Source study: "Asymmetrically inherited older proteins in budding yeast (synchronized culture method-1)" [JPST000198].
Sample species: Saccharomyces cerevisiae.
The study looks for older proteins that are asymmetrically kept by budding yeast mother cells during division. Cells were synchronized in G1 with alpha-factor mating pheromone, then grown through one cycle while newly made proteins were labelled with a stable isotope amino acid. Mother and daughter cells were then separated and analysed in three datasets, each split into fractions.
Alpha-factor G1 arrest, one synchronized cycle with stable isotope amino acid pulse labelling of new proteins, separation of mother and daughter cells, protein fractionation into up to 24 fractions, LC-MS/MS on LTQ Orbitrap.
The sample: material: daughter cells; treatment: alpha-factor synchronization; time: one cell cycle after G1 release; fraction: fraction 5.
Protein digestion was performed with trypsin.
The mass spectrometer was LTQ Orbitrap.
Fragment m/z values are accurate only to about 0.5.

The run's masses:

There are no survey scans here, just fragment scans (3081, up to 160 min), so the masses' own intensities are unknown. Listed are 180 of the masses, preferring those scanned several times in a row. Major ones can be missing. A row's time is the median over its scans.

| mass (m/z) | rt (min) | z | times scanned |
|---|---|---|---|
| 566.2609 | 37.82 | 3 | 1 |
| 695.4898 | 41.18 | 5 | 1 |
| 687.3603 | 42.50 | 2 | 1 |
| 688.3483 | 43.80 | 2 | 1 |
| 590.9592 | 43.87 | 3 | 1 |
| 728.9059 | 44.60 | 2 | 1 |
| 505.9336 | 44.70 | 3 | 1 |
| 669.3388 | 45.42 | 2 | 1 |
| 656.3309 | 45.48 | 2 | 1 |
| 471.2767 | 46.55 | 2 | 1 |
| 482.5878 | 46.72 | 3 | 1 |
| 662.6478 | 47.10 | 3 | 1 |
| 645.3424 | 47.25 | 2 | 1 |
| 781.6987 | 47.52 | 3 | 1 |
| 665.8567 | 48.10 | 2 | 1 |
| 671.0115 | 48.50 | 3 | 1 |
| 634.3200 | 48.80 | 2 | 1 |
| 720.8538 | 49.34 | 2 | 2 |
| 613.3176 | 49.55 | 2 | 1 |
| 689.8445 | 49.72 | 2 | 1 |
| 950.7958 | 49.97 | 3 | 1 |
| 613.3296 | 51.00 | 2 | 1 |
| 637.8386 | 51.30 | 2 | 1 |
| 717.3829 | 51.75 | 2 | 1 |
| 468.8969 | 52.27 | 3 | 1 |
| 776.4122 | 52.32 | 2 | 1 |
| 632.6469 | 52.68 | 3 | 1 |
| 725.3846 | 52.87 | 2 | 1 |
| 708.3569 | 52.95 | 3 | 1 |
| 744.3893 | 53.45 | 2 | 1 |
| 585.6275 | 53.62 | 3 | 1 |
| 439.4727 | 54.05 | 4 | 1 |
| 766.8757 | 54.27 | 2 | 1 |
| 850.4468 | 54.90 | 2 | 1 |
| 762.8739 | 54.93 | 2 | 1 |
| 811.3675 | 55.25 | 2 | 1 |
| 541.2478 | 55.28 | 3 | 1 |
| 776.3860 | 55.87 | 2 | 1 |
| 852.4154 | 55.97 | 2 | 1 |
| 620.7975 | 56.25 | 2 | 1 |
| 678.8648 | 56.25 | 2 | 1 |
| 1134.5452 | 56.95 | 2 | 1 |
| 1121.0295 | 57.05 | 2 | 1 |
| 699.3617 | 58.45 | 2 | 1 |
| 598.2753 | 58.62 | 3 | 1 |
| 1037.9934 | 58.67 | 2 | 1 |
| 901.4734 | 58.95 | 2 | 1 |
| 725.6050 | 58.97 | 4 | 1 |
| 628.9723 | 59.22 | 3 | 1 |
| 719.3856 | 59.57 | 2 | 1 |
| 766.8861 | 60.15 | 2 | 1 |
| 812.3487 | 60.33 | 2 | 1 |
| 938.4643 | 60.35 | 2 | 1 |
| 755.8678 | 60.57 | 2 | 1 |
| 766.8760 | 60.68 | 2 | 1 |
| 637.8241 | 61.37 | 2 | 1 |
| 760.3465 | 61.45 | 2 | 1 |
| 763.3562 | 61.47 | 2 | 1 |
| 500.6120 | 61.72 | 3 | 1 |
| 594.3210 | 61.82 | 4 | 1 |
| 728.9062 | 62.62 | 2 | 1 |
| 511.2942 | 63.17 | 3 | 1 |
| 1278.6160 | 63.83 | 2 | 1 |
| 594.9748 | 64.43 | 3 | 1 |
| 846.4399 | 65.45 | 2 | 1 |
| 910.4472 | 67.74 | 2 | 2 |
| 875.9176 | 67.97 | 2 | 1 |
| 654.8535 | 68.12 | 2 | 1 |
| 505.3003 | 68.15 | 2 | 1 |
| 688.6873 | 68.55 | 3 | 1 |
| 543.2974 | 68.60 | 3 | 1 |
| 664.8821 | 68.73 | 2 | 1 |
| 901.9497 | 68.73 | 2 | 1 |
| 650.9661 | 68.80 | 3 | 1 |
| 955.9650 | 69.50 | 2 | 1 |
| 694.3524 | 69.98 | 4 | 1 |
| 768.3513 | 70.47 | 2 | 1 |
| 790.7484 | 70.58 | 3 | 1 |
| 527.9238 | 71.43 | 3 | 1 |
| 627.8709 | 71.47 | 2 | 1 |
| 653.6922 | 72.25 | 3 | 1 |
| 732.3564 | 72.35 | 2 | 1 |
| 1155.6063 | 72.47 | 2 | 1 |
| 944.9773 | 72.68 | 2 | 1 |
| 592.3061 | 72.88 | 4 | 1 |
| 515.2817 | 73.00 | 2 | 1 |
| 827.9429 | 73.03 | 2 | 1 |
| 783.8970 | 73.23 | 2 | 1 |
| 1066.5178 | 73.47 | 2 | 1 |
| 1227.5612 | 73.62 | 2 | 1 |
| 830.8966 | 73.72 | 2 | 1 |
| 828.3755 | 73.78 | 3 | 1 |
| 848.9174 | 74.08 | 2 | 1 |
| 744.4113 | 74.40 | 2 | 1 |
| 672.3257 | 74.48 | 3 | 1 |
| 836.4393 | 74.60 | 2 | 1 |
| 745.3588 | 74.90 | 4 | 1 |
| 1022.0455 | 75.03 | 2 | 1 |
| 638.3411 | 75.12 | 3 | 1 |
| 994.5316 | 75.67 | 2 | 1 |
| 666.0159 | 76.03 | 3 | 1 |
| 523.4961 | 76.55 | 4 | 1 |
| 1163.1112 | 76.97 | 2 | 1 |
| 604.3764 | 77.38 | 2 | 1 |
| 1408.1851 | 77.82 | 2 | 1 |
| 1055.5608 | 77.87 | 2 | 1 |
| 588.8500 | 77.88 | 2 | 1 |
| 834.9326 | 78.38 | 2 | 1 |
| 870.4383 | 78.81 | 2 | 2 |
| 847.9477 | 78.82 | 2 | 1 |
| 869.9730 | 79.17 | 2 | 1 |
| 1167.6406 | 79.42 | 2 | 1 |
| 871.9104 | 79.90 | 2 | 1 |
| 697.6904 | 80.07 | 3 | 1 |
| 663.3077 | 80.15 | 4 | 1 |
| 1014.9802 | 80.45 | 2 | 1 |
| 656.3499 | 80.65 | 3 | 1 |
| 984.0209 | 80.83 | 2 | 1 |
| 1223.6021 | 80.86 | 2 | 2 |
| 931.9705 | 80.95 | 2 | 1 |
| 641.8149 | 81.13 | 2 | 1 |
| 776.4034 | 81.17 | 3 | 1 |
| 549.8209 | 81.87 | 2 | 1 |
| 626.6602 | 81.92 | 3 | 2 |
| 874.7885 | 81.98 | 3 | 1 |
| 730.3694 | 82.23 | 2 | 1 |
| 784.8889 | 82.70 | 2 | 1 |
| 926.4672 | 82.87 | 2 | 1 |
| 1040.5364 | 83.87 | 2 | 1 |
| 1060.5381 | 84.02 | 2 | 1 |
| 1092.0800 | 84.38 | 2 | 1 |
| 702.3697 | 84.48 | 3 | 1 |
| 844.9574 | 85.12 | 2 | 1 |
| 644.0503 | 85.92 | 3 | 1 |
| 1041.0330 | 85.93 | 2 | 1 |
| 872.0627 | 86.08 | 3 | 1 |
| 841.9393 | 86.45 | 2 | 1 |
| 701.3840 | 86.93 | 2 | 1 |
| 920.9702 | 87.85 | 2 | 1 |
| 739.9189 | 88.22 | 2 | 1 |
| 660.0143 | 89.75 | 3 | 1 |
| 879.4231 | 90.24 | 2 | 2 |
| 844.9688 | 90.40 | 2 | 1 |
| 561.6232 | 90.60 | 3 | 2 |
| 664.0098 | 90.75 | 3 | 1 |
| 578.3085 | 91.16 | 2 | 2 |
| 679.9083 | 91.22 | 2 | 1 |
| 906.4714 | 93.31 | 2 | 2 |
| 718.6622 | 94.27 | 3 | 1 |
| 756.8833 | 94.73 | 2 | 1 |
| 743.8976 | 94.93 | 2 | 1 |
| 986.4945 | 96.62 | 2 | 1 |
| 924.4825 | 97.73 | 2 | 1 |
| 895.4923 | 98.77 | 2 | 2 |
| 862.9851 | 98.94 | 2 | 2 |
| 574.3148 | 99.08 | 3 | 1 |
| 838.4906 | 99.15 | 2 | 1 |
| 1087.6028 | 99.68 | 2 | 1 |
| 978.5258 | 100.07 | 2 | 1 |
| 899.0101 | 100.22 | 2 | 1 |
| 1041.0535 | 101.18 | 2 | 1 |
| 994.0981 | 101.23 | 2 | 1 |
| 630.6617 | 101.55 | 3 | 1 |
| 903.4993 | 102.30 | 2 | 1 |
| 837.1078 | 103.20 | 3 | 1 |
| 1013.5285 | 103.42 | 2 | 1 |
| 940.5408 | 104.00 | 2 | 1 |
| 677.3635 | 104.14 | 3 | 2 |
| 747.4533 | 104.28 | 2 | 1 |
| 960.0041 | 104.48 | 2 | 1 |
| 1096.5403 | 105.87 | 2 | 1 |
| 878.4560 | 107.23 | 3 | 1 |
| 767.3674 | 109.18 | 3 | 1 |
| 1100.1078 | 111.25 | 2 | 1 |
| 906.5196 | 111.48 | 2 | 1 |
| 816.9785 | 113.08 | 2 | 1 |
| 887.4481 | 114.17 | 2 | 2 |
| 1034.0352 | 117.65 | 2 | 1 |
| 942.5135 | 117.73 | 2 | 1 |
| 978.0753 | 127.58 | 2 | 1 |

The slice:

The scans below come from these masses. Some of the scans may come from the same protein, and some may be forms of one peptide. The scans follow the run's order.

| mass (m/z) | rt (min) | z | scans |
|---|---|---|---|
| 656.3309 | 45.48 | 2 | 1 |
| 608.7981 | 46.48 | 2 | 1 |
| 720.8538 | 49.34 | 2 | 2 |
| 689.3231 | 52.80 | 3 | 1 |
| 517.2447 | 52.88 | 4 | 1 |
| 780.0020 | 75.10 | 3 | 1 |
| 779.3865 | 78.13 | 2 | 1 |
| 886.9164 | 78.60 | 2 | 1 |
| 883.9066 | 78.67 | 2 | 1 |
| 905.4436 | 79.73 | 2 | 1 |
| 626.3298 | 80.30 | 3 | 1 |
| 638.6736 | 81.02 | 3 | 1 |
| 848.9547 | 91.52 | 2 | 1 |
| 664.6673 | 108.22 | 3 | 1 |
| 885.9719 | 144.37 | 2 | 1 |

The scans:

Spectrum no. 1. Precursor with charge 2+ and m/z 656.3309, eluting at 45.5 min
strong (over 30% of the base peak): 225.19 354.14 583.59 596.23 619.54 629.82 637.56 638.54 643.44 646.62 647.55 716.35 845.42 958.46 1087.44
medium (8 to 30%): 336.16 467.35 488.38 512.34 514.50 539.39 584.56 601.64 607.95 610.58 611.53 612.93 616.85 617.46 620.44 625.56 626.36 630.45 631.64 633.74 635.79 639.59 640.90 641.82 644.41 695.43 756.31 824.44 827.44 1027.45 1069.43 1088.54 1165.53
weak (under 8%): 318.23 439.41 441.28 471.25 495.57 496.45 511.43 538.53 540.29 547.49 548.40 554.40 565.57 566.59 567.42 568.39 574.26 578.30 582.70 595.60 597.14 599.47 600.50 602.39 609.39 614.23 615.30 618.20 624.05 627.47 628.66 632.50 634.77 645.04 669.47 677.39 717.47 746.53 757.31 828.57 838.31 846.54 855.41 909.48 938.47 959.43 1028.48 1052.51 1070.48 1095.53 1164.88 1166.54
Candidate: SHELEVENNLK
ID confidence: secure
Peak annotations: 488.38 (y4) | 617.46 (y5) | 716.35 (y6) | 845.42 (y7) | 958.46 (y8) | 1087.44 (y9) | 612.93 (y10++) | 225.19 (b2) | 354.14 (b3) | 467.35 (b4) | 596.23 (b5) | 695.43 (b6) | 824.44 (b7) | 938.47 (b8) | 1052.51 (b9) | 1165.53 (b10) | 827.44 (y7-H2O) | 336.16 (b3-H2O) | 578.30 (b5-H2O) | 677.39 (b6-H2O) | 597.14 (b5 isotope) | 717.47 (y6 isotope) | 828.57 (y7-H2O isotope) | 846.54 (y7 isotope) | 959.43 (y8 isotope) | 1088.54 (y9 isotope) | 1166.54 (b10 isotope)

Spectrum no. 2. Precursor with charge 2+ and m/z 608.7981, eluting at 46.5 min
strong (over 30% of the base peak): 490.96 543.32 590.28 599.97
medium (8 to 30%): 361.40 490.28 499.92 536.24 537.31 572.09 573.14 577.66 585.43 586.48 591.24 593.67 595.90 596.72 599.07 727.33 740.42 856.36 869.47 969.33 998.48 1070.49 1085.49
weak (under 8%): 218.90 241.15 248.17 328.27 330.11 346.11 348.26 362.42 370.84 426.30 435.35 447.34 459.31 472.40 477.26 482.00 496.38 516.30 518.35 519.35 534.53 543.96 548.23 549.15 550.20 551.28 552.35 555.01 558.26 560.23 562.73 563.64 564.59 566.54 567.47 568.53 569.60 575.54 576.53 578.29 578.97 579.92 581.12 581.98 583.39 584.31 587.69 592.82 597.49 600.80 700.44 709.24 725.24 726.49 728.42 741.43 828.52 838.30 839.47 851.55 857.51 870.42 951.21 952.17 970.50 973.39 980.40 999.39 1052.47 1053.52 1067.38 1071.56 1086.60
Candidate: MSEEHLELTK
ID confidence: secure
Peak annotations: 248.17 (y2) | 490.28 (y4) | 740.42 (y6) | 869.47 (y7) | 998.48 (y8) | 499.92 (y8++) | 1085.49 (y9) | 543.32 (y9++) | 348.26 (b3) | 477.26 (b4) | 727.33 (b6) | 856.36 (b7) | 969.33 (b8) | 1070.49 (b9) | 585.43 (y5-H2O) | 851.55 (y7-H2O) | 490.96 (y8-H2O++) | 330.11 (b3-H2O) | 838.30 (b7-H2O) | 1052.47 (b9-H2O) | 599.97 (p-H2O++) | 728.42 (b6 isotope) | 741.43 (y6 isotope) | 839.47 (b7-H2O isotope) | 857.51 (b7 isotope) | 870.42 (y7 isotope) | 970.50 (b8 isotope) | 999.39 (y8 isotope) | 1053.52 (b9-H2O isotope) | 1071.56 (b9 isotope) | 1086.60 (y9 isotope)

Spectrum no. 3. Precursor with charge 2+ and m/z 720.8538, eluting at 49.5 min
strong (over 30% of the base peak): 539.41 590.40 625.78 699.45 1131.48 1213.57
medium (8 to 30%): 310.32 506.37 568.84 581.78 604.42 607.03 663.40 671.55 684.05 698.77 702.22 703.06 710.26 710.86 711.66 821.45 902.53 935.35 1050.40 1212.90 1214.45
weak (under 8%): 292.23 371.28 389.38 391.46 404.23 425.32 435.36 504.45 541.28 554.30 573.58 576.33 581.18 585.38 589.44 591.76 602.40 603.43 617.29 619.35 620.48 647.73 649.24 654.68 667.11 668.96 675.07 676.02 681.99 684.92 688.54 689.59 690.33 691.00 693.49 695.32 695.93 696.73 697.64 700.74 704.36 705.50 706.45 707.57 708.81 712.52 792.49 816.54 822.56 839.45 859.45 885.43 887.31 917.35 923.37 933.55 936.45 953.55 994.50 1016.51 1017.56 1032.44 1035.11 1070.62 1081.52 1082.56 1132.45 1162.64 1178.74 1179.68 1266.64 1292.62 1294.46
Candidate: VKYDNPVAEDYK
ID confidence: secure
Peak annotations: 310.32 (y2) | 425.32 (y3) | 554.30 (y4) | 821.45 (y7) | 935.35 (y8) | 1050.40 (y9) | 1213.57 (y10) | 671.55 (y11++) | 506.37 (b4) | 620.48 (b5) | 816.54 (b7) | 1016.51 (b9) | 1131.48 (b10) | 292.23 (y2-H2O) | 1032.44 (y9-H2O) | 602.40 (b5-H2O) | 603.43 (b5-NH3) | 699.45 (b6-H2O) | 711.66 (p-H2O++) | 822.56 (y7 isotope) | 936.45 (y8 isotope) | 1017.56 (b9 isotope) | 1132.45 (b10 isotope) | 1214.45 (y10 isotope)

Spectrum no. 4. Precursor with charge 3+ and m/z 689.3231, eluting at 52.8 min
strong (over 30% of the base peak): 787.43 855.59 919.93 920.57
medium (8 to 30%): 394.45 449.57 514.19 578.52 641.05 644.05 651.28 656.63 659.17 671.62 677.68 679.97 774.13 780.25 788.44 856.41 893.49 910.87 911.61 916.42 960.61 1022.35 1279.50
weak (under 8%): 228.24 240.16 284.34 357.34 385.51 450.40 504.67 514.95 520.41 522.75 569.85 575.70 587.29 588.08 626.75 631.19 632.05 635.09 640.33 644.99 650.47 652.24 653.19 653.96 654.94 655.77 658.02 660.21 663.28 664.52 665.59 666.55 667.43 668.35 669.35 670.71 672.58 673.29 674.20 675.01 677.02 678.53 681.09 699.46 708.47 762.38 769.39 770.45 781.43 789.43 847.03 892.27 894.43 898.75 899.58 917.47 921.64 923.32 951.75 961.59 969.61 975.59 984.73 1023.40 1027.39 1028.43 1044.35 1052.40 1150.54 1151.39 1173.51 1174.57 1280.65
Candidate: VKEYMEIEQEPYNEHK
ID confidence: secure
Peak annotations: 787.43 (y6) | 394.45 (y6++) | 916.42 (y7) | 1044.35 (y8) | 522.75 (y8++) | 1173.51 (y9) | 587.29 (y9++) | 644.05 (y10++) | 708.47 (y11++) | 774.13 (y12++) | 855.59 (y13++) | 919.93 (y14++) | 656.63 (y15+++) | 228.24 (b2) | 651.28 (b5) | 780.25 (b6) | 893.49 (b7) | 1022.35 (b8) | 1150.54 (b9) | 1279.50 (b10) | 960.61 (b15++) | 578.52 (y9-H2O++) | 910.87 (y14-H2O++) | 679.97 (b11-H2O++) | 652.24 (b5 isotope) | 781.43 (b6 isotope) | 788.44 (y6 isotope) | 894.43 (b7 isotope) | 917.47 (y7 isotope) | 1023.40 (b8 isotope) | 1151.39 (b9 isotope) | 1174.57 (y9 isotope) | 1280.65 (b10 isotope)

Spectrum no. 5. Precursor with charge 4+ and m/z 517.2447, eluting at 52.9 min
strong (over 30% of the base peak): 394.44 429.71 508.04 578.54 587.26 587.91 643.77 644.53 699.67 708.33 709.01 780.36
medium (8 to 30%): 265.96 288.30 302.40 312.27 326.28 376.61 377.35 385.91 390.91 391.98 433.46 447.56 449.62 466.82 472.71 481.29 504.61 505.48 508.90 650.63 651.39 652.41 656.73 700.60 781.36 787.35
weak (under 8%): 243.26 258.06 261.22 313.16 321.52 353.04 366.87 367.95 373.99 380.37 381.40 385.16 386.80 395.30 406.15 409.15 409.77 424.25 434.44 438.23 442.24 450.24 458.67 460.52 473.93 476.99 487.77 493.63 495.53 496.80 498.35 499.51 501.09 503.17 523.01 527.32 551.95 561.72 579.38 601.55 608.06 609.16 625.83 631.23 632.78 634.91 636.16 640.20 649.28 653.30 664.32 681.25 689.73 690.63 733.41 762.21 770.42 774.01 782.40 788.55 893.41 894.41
The same neutral mass as scan 4, at another charge and at about the same time. Shared peaks include that scan's b5, b6, b7, y6, y6++, y9++, y10++ and y11++.
Candidate: VKEYMEIEQEPYNEHK
ID confidence: secure
Peak annotations: 527.32 (y4) | 787.35 (y6) | 394.44 (y6++) | 587.26 (y9++) | 643.77 (y10++) | 429.71 (y10+++) | 708.33 (y11++) | 472.71 (y11+++) | 651.39 (b5) | 326.28 (b5++) | 780.36 (b6) | 390.91 (b6++) | 893.41 (b7) | 447.56 (b7++) | 781.36 (b6 isotope) | 788.55 (y6 isotope) | 894.41 (b7 isotope)

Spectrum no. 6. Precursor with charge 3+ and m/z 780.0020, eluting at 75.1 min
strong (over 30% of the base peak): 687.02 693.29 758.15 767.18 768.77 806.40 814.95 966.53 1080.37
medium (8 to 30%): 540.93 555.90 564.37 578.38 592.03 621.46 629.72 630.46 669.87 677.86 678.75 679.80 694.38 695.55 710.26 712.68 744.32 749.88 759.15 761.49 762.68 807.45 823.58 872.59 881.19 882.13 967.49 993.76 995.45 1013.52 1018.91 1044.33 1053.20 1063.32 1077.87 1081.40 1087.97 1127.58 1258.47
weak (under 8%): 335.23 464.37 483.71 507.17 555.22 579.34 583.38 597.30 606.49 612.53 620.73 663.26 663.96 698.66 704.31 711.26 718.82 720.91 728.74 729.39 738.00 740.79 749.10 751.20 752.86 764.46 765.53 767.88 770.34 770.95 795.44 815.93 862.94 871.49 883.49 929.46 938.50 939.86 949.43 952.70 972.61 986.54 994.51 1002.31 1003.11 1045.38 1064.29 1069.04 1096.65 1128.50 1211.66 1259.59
Candidate: SPFQHIGDMNMNC(cam)IDNETSK
ID confidence: secure
Peak annotations: 335.23 (y3) | 464.37 (y4) | 578.38 (y5) | 693.29 (y6) | 806.40 (y7) | 966.53 (y8) | 1080.37 (y9) | 540.93 (y9++) | 606.49 (y10++) | 663.26 (y11++) | 814.95 (y14++) | 871.49 (y15++) | 939.86 (y16++) | 669.87 (y17+++) | 1077.87 (y18++) | 597.30 (b5) | 710.26 (b6) | 1013.52 (b9) | 1127.58 (b10) | 564.37 (b10++) | 1258.47 (b11) | 629.72 (b11++) | 687.02 (b12++) | 823.58 (b14++) | 881.19 (b15++) | 1053.20 (b18++) | 1096.65 (b19++) | 949.43 (y8-NH3) | 677.86 (b12-H2O++) | 767.18 (b13++ or b7) | 694.38 (y6 isotope) | 711.26 (b6 isotope) | 807.45 (y7 isotope) | 967.49 (y8 isotope) | 1081.40 (y9 isotope) | 1128.50 (b10 isotope) | 1259.59 (b11 isotope)

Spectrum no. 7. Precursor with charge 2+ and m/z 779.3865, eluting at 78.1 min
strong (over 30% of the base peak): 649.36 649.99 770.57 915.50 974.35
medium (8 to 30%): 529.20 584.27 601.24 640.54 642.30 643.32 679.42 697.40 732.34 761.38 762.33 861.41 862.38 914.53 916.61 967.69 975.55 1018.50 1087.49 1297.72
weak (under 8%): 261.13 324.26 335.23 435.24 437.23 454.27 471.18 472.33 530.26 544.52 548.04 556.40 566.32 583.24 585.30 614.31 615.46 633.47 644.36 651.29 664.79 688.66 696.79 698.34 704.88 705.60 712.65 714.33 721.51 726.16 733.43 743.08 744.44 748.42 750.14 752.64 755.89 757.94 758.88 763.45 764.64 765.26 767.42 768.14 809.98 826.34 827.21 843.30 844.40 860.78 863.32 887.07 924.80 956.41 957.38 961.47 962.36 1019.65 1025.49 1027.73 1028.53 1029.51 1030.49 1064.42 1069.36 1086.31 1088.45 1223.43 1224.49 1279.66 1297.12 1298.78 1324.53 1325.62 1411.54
Candidate: MEPLLLEMEHTSK
ID confidence: secure
Peak annotations: 335.23 (y3) | 472.33 (y4) | 601.24 (y5) | 732.34 (y6) | 861.41 (y7) | 974.35 (y8) | 1087.49 (y9) | 1297.72 (y11) | 649.36 (y11++) | 261.13 (b2) | 471.18 (b4) | 584.27 (b5) | 697.40 (b6) | 826.34 (b7) | 1324.53 (b11) | 583.24 (y5-H2O) | 714.33 (y6-H2O) | 843.30 (y7-H2O) | 956.41 (y8-H2O) | 1279.66 (y11-H2O) | 640.54 (y11-H2O++) | 566.32 (b5-H2O) | 679.42 (b6-H2O) | 770.57 (p-H2O++) | 585.30 (b5 isotope) | 698.34 (b6 isotope) | 733.43 (y6 isotope) | 827.21 (b7 isotope) | 862.38 (y7 isotope) | 975.55 (y8 isotope) | 1088.45 (y9 isotope) | 1298.78 (y11 isotope) | 1325.62 (b11 isotope)

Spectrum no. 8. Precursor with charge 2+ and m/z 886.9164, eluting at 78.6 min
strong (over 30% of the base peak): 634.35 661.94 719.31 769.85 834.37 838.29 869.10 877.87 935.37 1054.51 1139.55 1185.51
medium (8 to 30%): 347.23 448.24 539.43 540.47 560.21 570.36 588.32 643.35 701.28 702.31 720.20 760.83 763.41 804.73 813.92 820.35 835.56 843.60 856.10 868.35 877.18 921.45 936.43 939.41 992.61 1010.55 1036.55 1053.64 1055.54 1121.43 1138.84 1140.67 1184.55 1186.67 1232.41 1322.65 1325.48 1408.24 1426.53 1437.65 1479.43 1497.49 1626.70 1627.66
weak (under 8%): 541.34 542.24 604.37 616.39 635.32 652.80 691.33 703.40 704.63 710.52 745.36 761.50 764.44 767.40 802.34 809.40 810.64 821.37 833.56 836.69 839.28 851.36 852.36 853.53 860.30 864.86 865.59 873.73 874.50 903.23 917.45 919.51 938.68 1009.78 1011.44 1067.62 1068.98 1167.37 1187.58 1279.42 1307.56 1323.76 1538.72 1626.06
Candidate: SFTDHMLTAEWTAEK(+6)
ID confidence: probable
Peak annotations: 1054.51 (y9) | 1185.51 (y10) | 1322.65 (y11) | 661.94 (y11++) | 1437.65 (y12) | 1538.72 (y13) | 769.85 (y13++) | 843.60 (y14++) | 588.32 (b5) | 719.31 (b6) | 1036.55 (y9-H2O) | 570.36 (b5-H2O) | 701.28 (b6-H2O) | 560.21 (a5) | 691.33 (a6) | 877.87 (p-H2O++) | 702.31 (b6-H2O isotope) | 720.20 (b6 isotope) | 1055.54 (y9 isotope) | 1186.67 (y10 isotope) | 1323.76 (y11 isotope)

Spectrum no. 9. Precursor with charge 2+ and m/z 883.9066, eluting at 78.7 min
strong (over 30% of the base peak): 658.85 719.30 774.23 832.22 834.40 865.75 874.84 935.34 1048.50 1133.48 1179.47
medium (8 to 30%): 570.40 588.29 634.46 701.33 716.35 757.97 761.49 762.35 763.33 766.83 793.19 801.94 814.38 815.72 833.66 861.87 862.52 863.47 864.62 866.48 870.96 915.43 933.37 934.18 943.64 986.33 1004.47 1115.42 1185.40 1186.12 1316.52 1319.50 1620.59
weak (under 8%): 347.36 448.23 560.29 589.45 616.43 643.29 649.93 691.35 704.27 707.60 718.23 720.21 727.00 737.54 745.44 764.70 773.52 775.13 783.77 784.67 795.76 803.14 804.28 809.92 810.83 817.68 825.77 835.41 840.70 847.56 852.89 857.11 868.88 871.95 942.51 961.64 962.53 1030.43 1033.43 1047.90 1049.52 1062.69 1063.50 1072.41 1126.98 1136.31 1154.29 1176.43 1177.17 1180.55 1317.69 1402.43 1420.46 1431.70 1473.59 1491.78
Compared with scan 8, this peptide measures about 6.02 Da lighter. The peaks in common include that scan's b5 and b6. Shifted by that mass, divided by the ion's charge: that scan's y9 to 1048.50, y10 to 1179.47, y11 to 1316.52, y11++ to 658.85, y12 to 1431.70.
Candidate: SFTDHMLTAEWTAEK
ID confidence: secure
Peak annotations: 448.23 (y4) | 634.46 (y5) | 763.33 (y6) | 834.40 (y7) | 935.34 (y8) | 1048.50 (y9) | 1179.47 (y10) | 1316.52 (y11) | 658.85 (y11++) | 1431.70 (y12) | 716.35 (y12++) | 766.83 (y13++) | 588.29 (b5) | 719.30 (b6) | 832.22 (b7) | 933.37 (b8) | 1004.47 (b9) | 1133.48 (b10) | 1319.50 (b11) | 1420.46 (b12) | 1491.78 (b13) | 1620.59 (b14) | 745.44 (y6-H2O) | 1030.43 (y9-H2O) | 757.97 (y13-H2O++) | 701.33 (b6-H2O) | 814.38 (b7-H2O) | 915.43 (b8-H2O) | 986.33 (b9-H2O) | 1115.42 (b10-H2O) | 1402.43 (b12-H2O) | 1473.59 (b13-H2O) | 560.29 (a5) | 691.35 (a6) | 874.84 (p-H2O++) | 589.45 (b5 isotope) | 720.21 (b6 isotope) | 835.41 (y7 isotope) | 934.18 (b8 isotope) | 1049.52 (y9 isotope) | 1180.55 (y10 isotope) | 1317.69 (y11 isotope)

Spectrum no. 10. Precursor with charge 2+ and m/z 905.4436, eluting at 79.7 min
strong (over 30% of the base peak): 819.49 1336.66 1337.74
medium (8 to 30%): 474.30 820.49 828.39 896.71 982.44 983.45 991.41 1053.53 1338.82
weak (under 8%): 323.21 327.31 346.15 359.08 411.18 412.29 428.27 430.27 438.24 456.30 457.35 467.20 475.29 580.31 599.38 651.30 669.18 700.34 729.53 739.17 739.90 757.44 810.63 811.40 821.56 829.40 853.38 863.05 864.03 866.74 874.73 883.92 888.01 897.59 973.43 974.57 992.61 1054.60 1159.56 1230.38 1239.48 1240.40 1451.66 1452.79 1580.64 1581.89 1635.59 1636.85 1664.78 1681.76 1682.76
Candidate: KTEDPWAYPAALYER
ID confidence: secure
Peak annotations: 467.20 (y3) | 580.31 (y4) | 651.30 (y5) | 819.49 (y7) | 982.44 (y8) | 1053.53 (y9) | 1239.48 (y10) | 1336.66 (y11) | 1451.66 (y12) | 1681.76 (y14) | 474.30 (b4) | 757.44 (b6) | 828.39 (b7) | 991.41 (b8) | 1159.56 (b10) | 456.30 (b4-H2O) | 896.71 (p-H2O++) | 475.29 (b4 isotope) | 820.49 (y7 isotope) | 829.40 (b7 isotope) | 983.45 (y8 isotope) | 1054.60 (y9 isotope) | 1240.40 (y10 isotope) | 1337.74 (y11 isotope) | 1452.79 (y12 isotope) | 1682.76 (y14 isotope)

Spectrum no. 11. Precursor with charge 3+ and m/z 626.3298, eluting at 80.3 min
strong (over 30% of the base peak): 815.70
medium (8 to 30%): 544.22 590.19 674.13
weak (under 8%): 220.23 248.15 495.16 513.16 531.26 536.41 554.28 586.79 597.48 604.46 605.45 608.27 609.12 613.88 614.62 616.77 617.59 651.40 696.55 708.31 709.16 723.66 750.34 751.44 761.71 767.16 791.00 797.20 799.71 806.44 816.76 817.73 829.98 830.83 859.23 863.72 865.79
Candidate: C(cam)SPSVPKEELVDLYLK
ID confidence: secure
Peak annotations: 536.41 (y4) | 651.40 (y5) | 750.34 (y6) | 674.13 (y11++) | 767.16 (y13++) | 815.70 (y14++) | 544.22 (y14+++) | 859.23 (y15++) | 248.15 (b2) | 806.44 (y14-H2O++) | 513.16 (b5-H2O) | 751.44 (y6 isotope)

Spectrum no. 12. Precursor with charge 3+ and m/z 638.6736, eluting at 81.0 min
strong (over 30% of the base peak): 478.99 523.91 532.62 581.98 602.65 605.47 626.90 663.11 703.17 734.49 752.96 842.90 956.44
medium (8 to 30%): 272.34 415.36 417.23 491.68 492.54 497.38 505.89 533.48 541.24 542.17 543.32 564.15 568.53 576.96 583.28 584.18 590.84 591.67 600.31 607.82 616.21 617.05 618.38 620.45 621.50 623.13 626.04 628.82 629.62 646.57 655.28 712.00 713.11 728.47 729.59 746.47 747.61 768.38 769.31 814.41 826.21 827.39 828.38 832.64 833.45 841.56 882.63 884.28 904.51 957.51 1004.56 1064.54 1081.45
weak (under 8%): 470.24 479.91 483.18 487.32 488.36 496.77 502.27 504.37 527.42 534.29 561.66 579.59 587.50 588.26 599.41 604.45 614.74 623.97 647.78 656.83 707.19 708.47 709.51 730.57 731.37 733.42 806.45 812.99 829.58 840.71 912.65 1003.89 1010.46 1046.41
Candidate: DNGPINHVYAVEIPLEK(+6)
ID confidence: secure
Peak annotations: 492.54 (y4) | 605.47 (y5) | 734.49 (y6) | 833.45 (y7) | 904.51 (y8) | 709.51 (y12++) | 842.90 (y15++) | 497.38 (b5) | 1010.46 (b9) | 505.89 (b9++) | 1081.45 (b10) | 541.24 (b10++) | 590.84 (b11++) | 655.28 (b12++) | 712.00 (b13++) | 587.50 (y5-H2O) | 581.98 (b11-H2O++) | 703.17 (b13-H2O++)

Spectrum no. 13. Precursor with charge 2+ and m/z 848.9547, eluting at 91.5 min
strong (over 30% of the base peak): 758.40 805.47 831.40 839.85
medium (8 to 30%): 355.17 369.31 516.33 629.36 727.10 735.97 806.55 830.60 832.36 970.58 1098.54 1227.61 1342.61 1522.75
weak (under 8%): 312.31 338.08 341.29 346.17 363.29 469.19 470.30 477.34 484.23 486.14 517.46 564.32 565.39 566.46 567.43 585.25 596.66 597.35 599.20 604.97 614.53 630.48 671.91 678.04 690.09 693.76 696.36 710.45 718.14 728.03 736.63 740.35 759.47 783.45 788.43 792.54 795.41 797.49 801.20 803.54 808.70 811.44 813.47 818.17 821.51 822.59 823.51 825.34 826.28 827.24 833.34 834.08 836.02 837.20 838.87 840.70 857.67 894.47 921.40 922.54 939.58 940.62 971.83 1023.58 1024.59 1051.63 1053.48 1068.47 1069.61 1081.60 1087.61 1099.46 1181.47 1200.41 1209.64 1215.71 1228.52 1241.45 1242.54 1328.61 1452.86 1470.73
Candidate: LLQDEQLVELFGHR
ID confidence: secure
Peak annotations: 312.31 (y2) | 369.31 (y3) | 516.33 (y4) | 629.36 (y5) | 758.40 (y6) | 970.58 (y8) | 1098.54 (y9) | 1227.61 (y10) | 614.53 (y10++) | 1342.61 (y11) | 671.91 (y11++) | 1470.73 (y12) | 735.97 (y12++) | 792.54 (y13++) | 355.17 (b3) | 599.20 (b5) | 939.58 (b8) | 1068.47 (b9) | 1181.47 (b10) | 1328.61 (b11) | 1522.75 (b13) | 740.35 (y6-H2O) | 1081.60 (y9-NH3) | 1209.64 (y10-H2O) | 921.40 (b8-H2O) | 922.54 (b8-NH3) | 727.10 (b6 or y12-H2O++) | 839.85 (p-H2O++) | 517.46 (y4 isotope) | 630.48 (y5 isotope) | 759.47 (y6 isotope) | 940.62 (b8 isotope) | 1069.61 (b9 isotope) | 1099.46 (y9 isotope) | 1228.52 (y10 isotope)

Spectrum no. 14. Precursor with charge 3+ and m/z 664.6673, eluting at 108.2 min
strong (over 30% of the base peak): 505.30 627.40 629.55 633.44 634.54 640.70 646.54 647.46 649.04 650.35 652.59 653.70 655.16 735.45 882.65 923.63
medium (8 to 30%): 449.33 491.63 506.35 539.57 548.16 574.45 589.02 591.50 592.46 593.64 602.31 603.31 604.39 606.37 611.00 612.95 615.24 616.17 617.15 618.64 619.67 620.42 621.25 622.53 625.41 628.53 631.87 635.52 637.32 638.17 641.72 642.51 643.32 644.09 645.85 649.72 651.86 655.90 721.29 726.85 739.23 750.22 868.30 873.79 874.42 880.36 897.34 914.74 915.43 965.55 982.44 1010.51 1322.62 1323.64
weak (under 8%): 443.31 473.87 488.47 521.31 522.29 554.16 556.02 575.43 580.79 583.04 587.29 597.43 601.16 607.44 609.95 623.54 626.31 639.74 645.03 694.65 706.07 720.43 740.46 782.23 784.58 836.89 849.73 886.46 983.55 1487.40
Candidate: NNPPVVEFINESFPNFK
ID confidence: secure
Peak annotations: 505.30 (y4) | 739.23 (y6) | 868.30 (y7) | 982.44 (y8) | 491.63 (y8++) | 548.16 (y9++) | 882.65 (y15++) | 522.29 (b5) | 621.25 (b6) | 750.22 (b7) | 897.34 (b8) | 449.33 (b8++) | 1010.51 (b9) | 627.40 (b11++) | 923.63 (b16++) | 721.29 (y6-H2O) | 735.45 (b13-H2O++ or y12++) | 506.35 (y4 isotope) | 983.55 (y8 isotope)

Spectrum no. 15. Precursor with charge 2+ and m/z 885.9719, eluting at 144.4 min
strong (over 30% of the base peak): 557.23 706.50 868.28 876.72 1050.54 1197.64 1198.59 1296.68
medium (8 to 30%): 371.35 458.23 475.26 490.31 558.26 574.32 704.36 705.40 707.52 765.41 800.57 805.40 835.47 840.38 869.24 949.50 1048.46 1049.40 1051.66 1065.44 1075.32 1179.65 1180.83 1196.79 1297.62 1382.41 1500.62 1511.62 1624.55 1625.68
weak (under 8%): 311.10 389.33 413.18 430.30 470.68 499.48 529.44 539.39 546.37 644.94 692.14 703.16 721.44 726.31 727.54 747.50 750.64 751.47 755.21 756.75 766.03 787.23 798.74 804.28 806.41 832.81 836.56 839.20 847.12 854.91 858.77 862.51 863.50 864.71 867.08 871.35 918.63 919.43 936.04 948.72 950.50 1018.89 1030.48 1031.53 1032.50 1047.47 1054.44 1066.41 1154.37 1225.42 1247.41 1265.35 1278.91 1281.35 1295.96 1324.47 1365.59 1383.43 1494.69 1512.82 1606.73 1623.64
Candidate: unknown

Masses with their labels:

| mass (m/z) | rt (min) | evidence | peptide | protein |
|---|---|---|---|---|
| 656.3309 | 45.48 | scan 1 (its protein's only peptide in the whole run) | SHELEVENNLK | HDA3 (rests on one peptide) |
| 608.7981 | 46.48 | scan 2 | MSEEHLELTK | YKR018C (or a close relative) |
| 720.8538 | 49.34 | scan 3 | VKYDNPVAEDYK | GCS1 |
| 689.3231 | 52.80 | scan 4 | VKEYMEIEQEPYNEHK | YBT1 |
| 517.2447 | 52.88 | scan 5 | VKEYMEIEQEPYNEHK | YBT1 |
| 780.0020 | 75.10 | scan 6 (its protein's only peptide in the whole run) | SPFQHIGDMNMNC(cam)IDNETSK | MKS1 (rests on one peptide) |
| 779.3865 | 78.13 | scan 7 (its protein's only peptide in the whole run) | MEPLLLEMEHTSK | YLR345W (rests on one peptide) |
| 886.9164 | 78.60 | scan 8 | SFTDHMLTAEWTAEK(+6) | BAT2 |
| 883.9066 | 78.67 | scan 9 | SFTDHMLTAEWTAEK | BAT2 |
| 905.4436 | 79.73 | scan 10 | KTEDPWAYPAALYER | IML2 |
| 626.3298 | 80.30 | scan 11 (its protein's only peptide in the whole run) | C(cam)SPSVPKEELVDLYLK | IST1 (rests on one peptide) |
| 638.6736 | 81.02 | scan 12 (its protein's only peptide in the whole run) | DNGPINHVYAVEIPLEK(+6) | THI20 (rests on one peptide) |
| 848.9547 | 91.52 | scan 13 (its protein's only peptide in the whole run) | LLQDEQLVELFGHR | YNL011C (rests on one peptide) |
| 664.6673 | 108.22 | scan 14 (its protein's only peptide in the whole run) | NNPPVVEFINESFPNFK | SIL1 (rests on one peptide) |
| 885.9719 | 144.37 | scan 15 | unknown | - |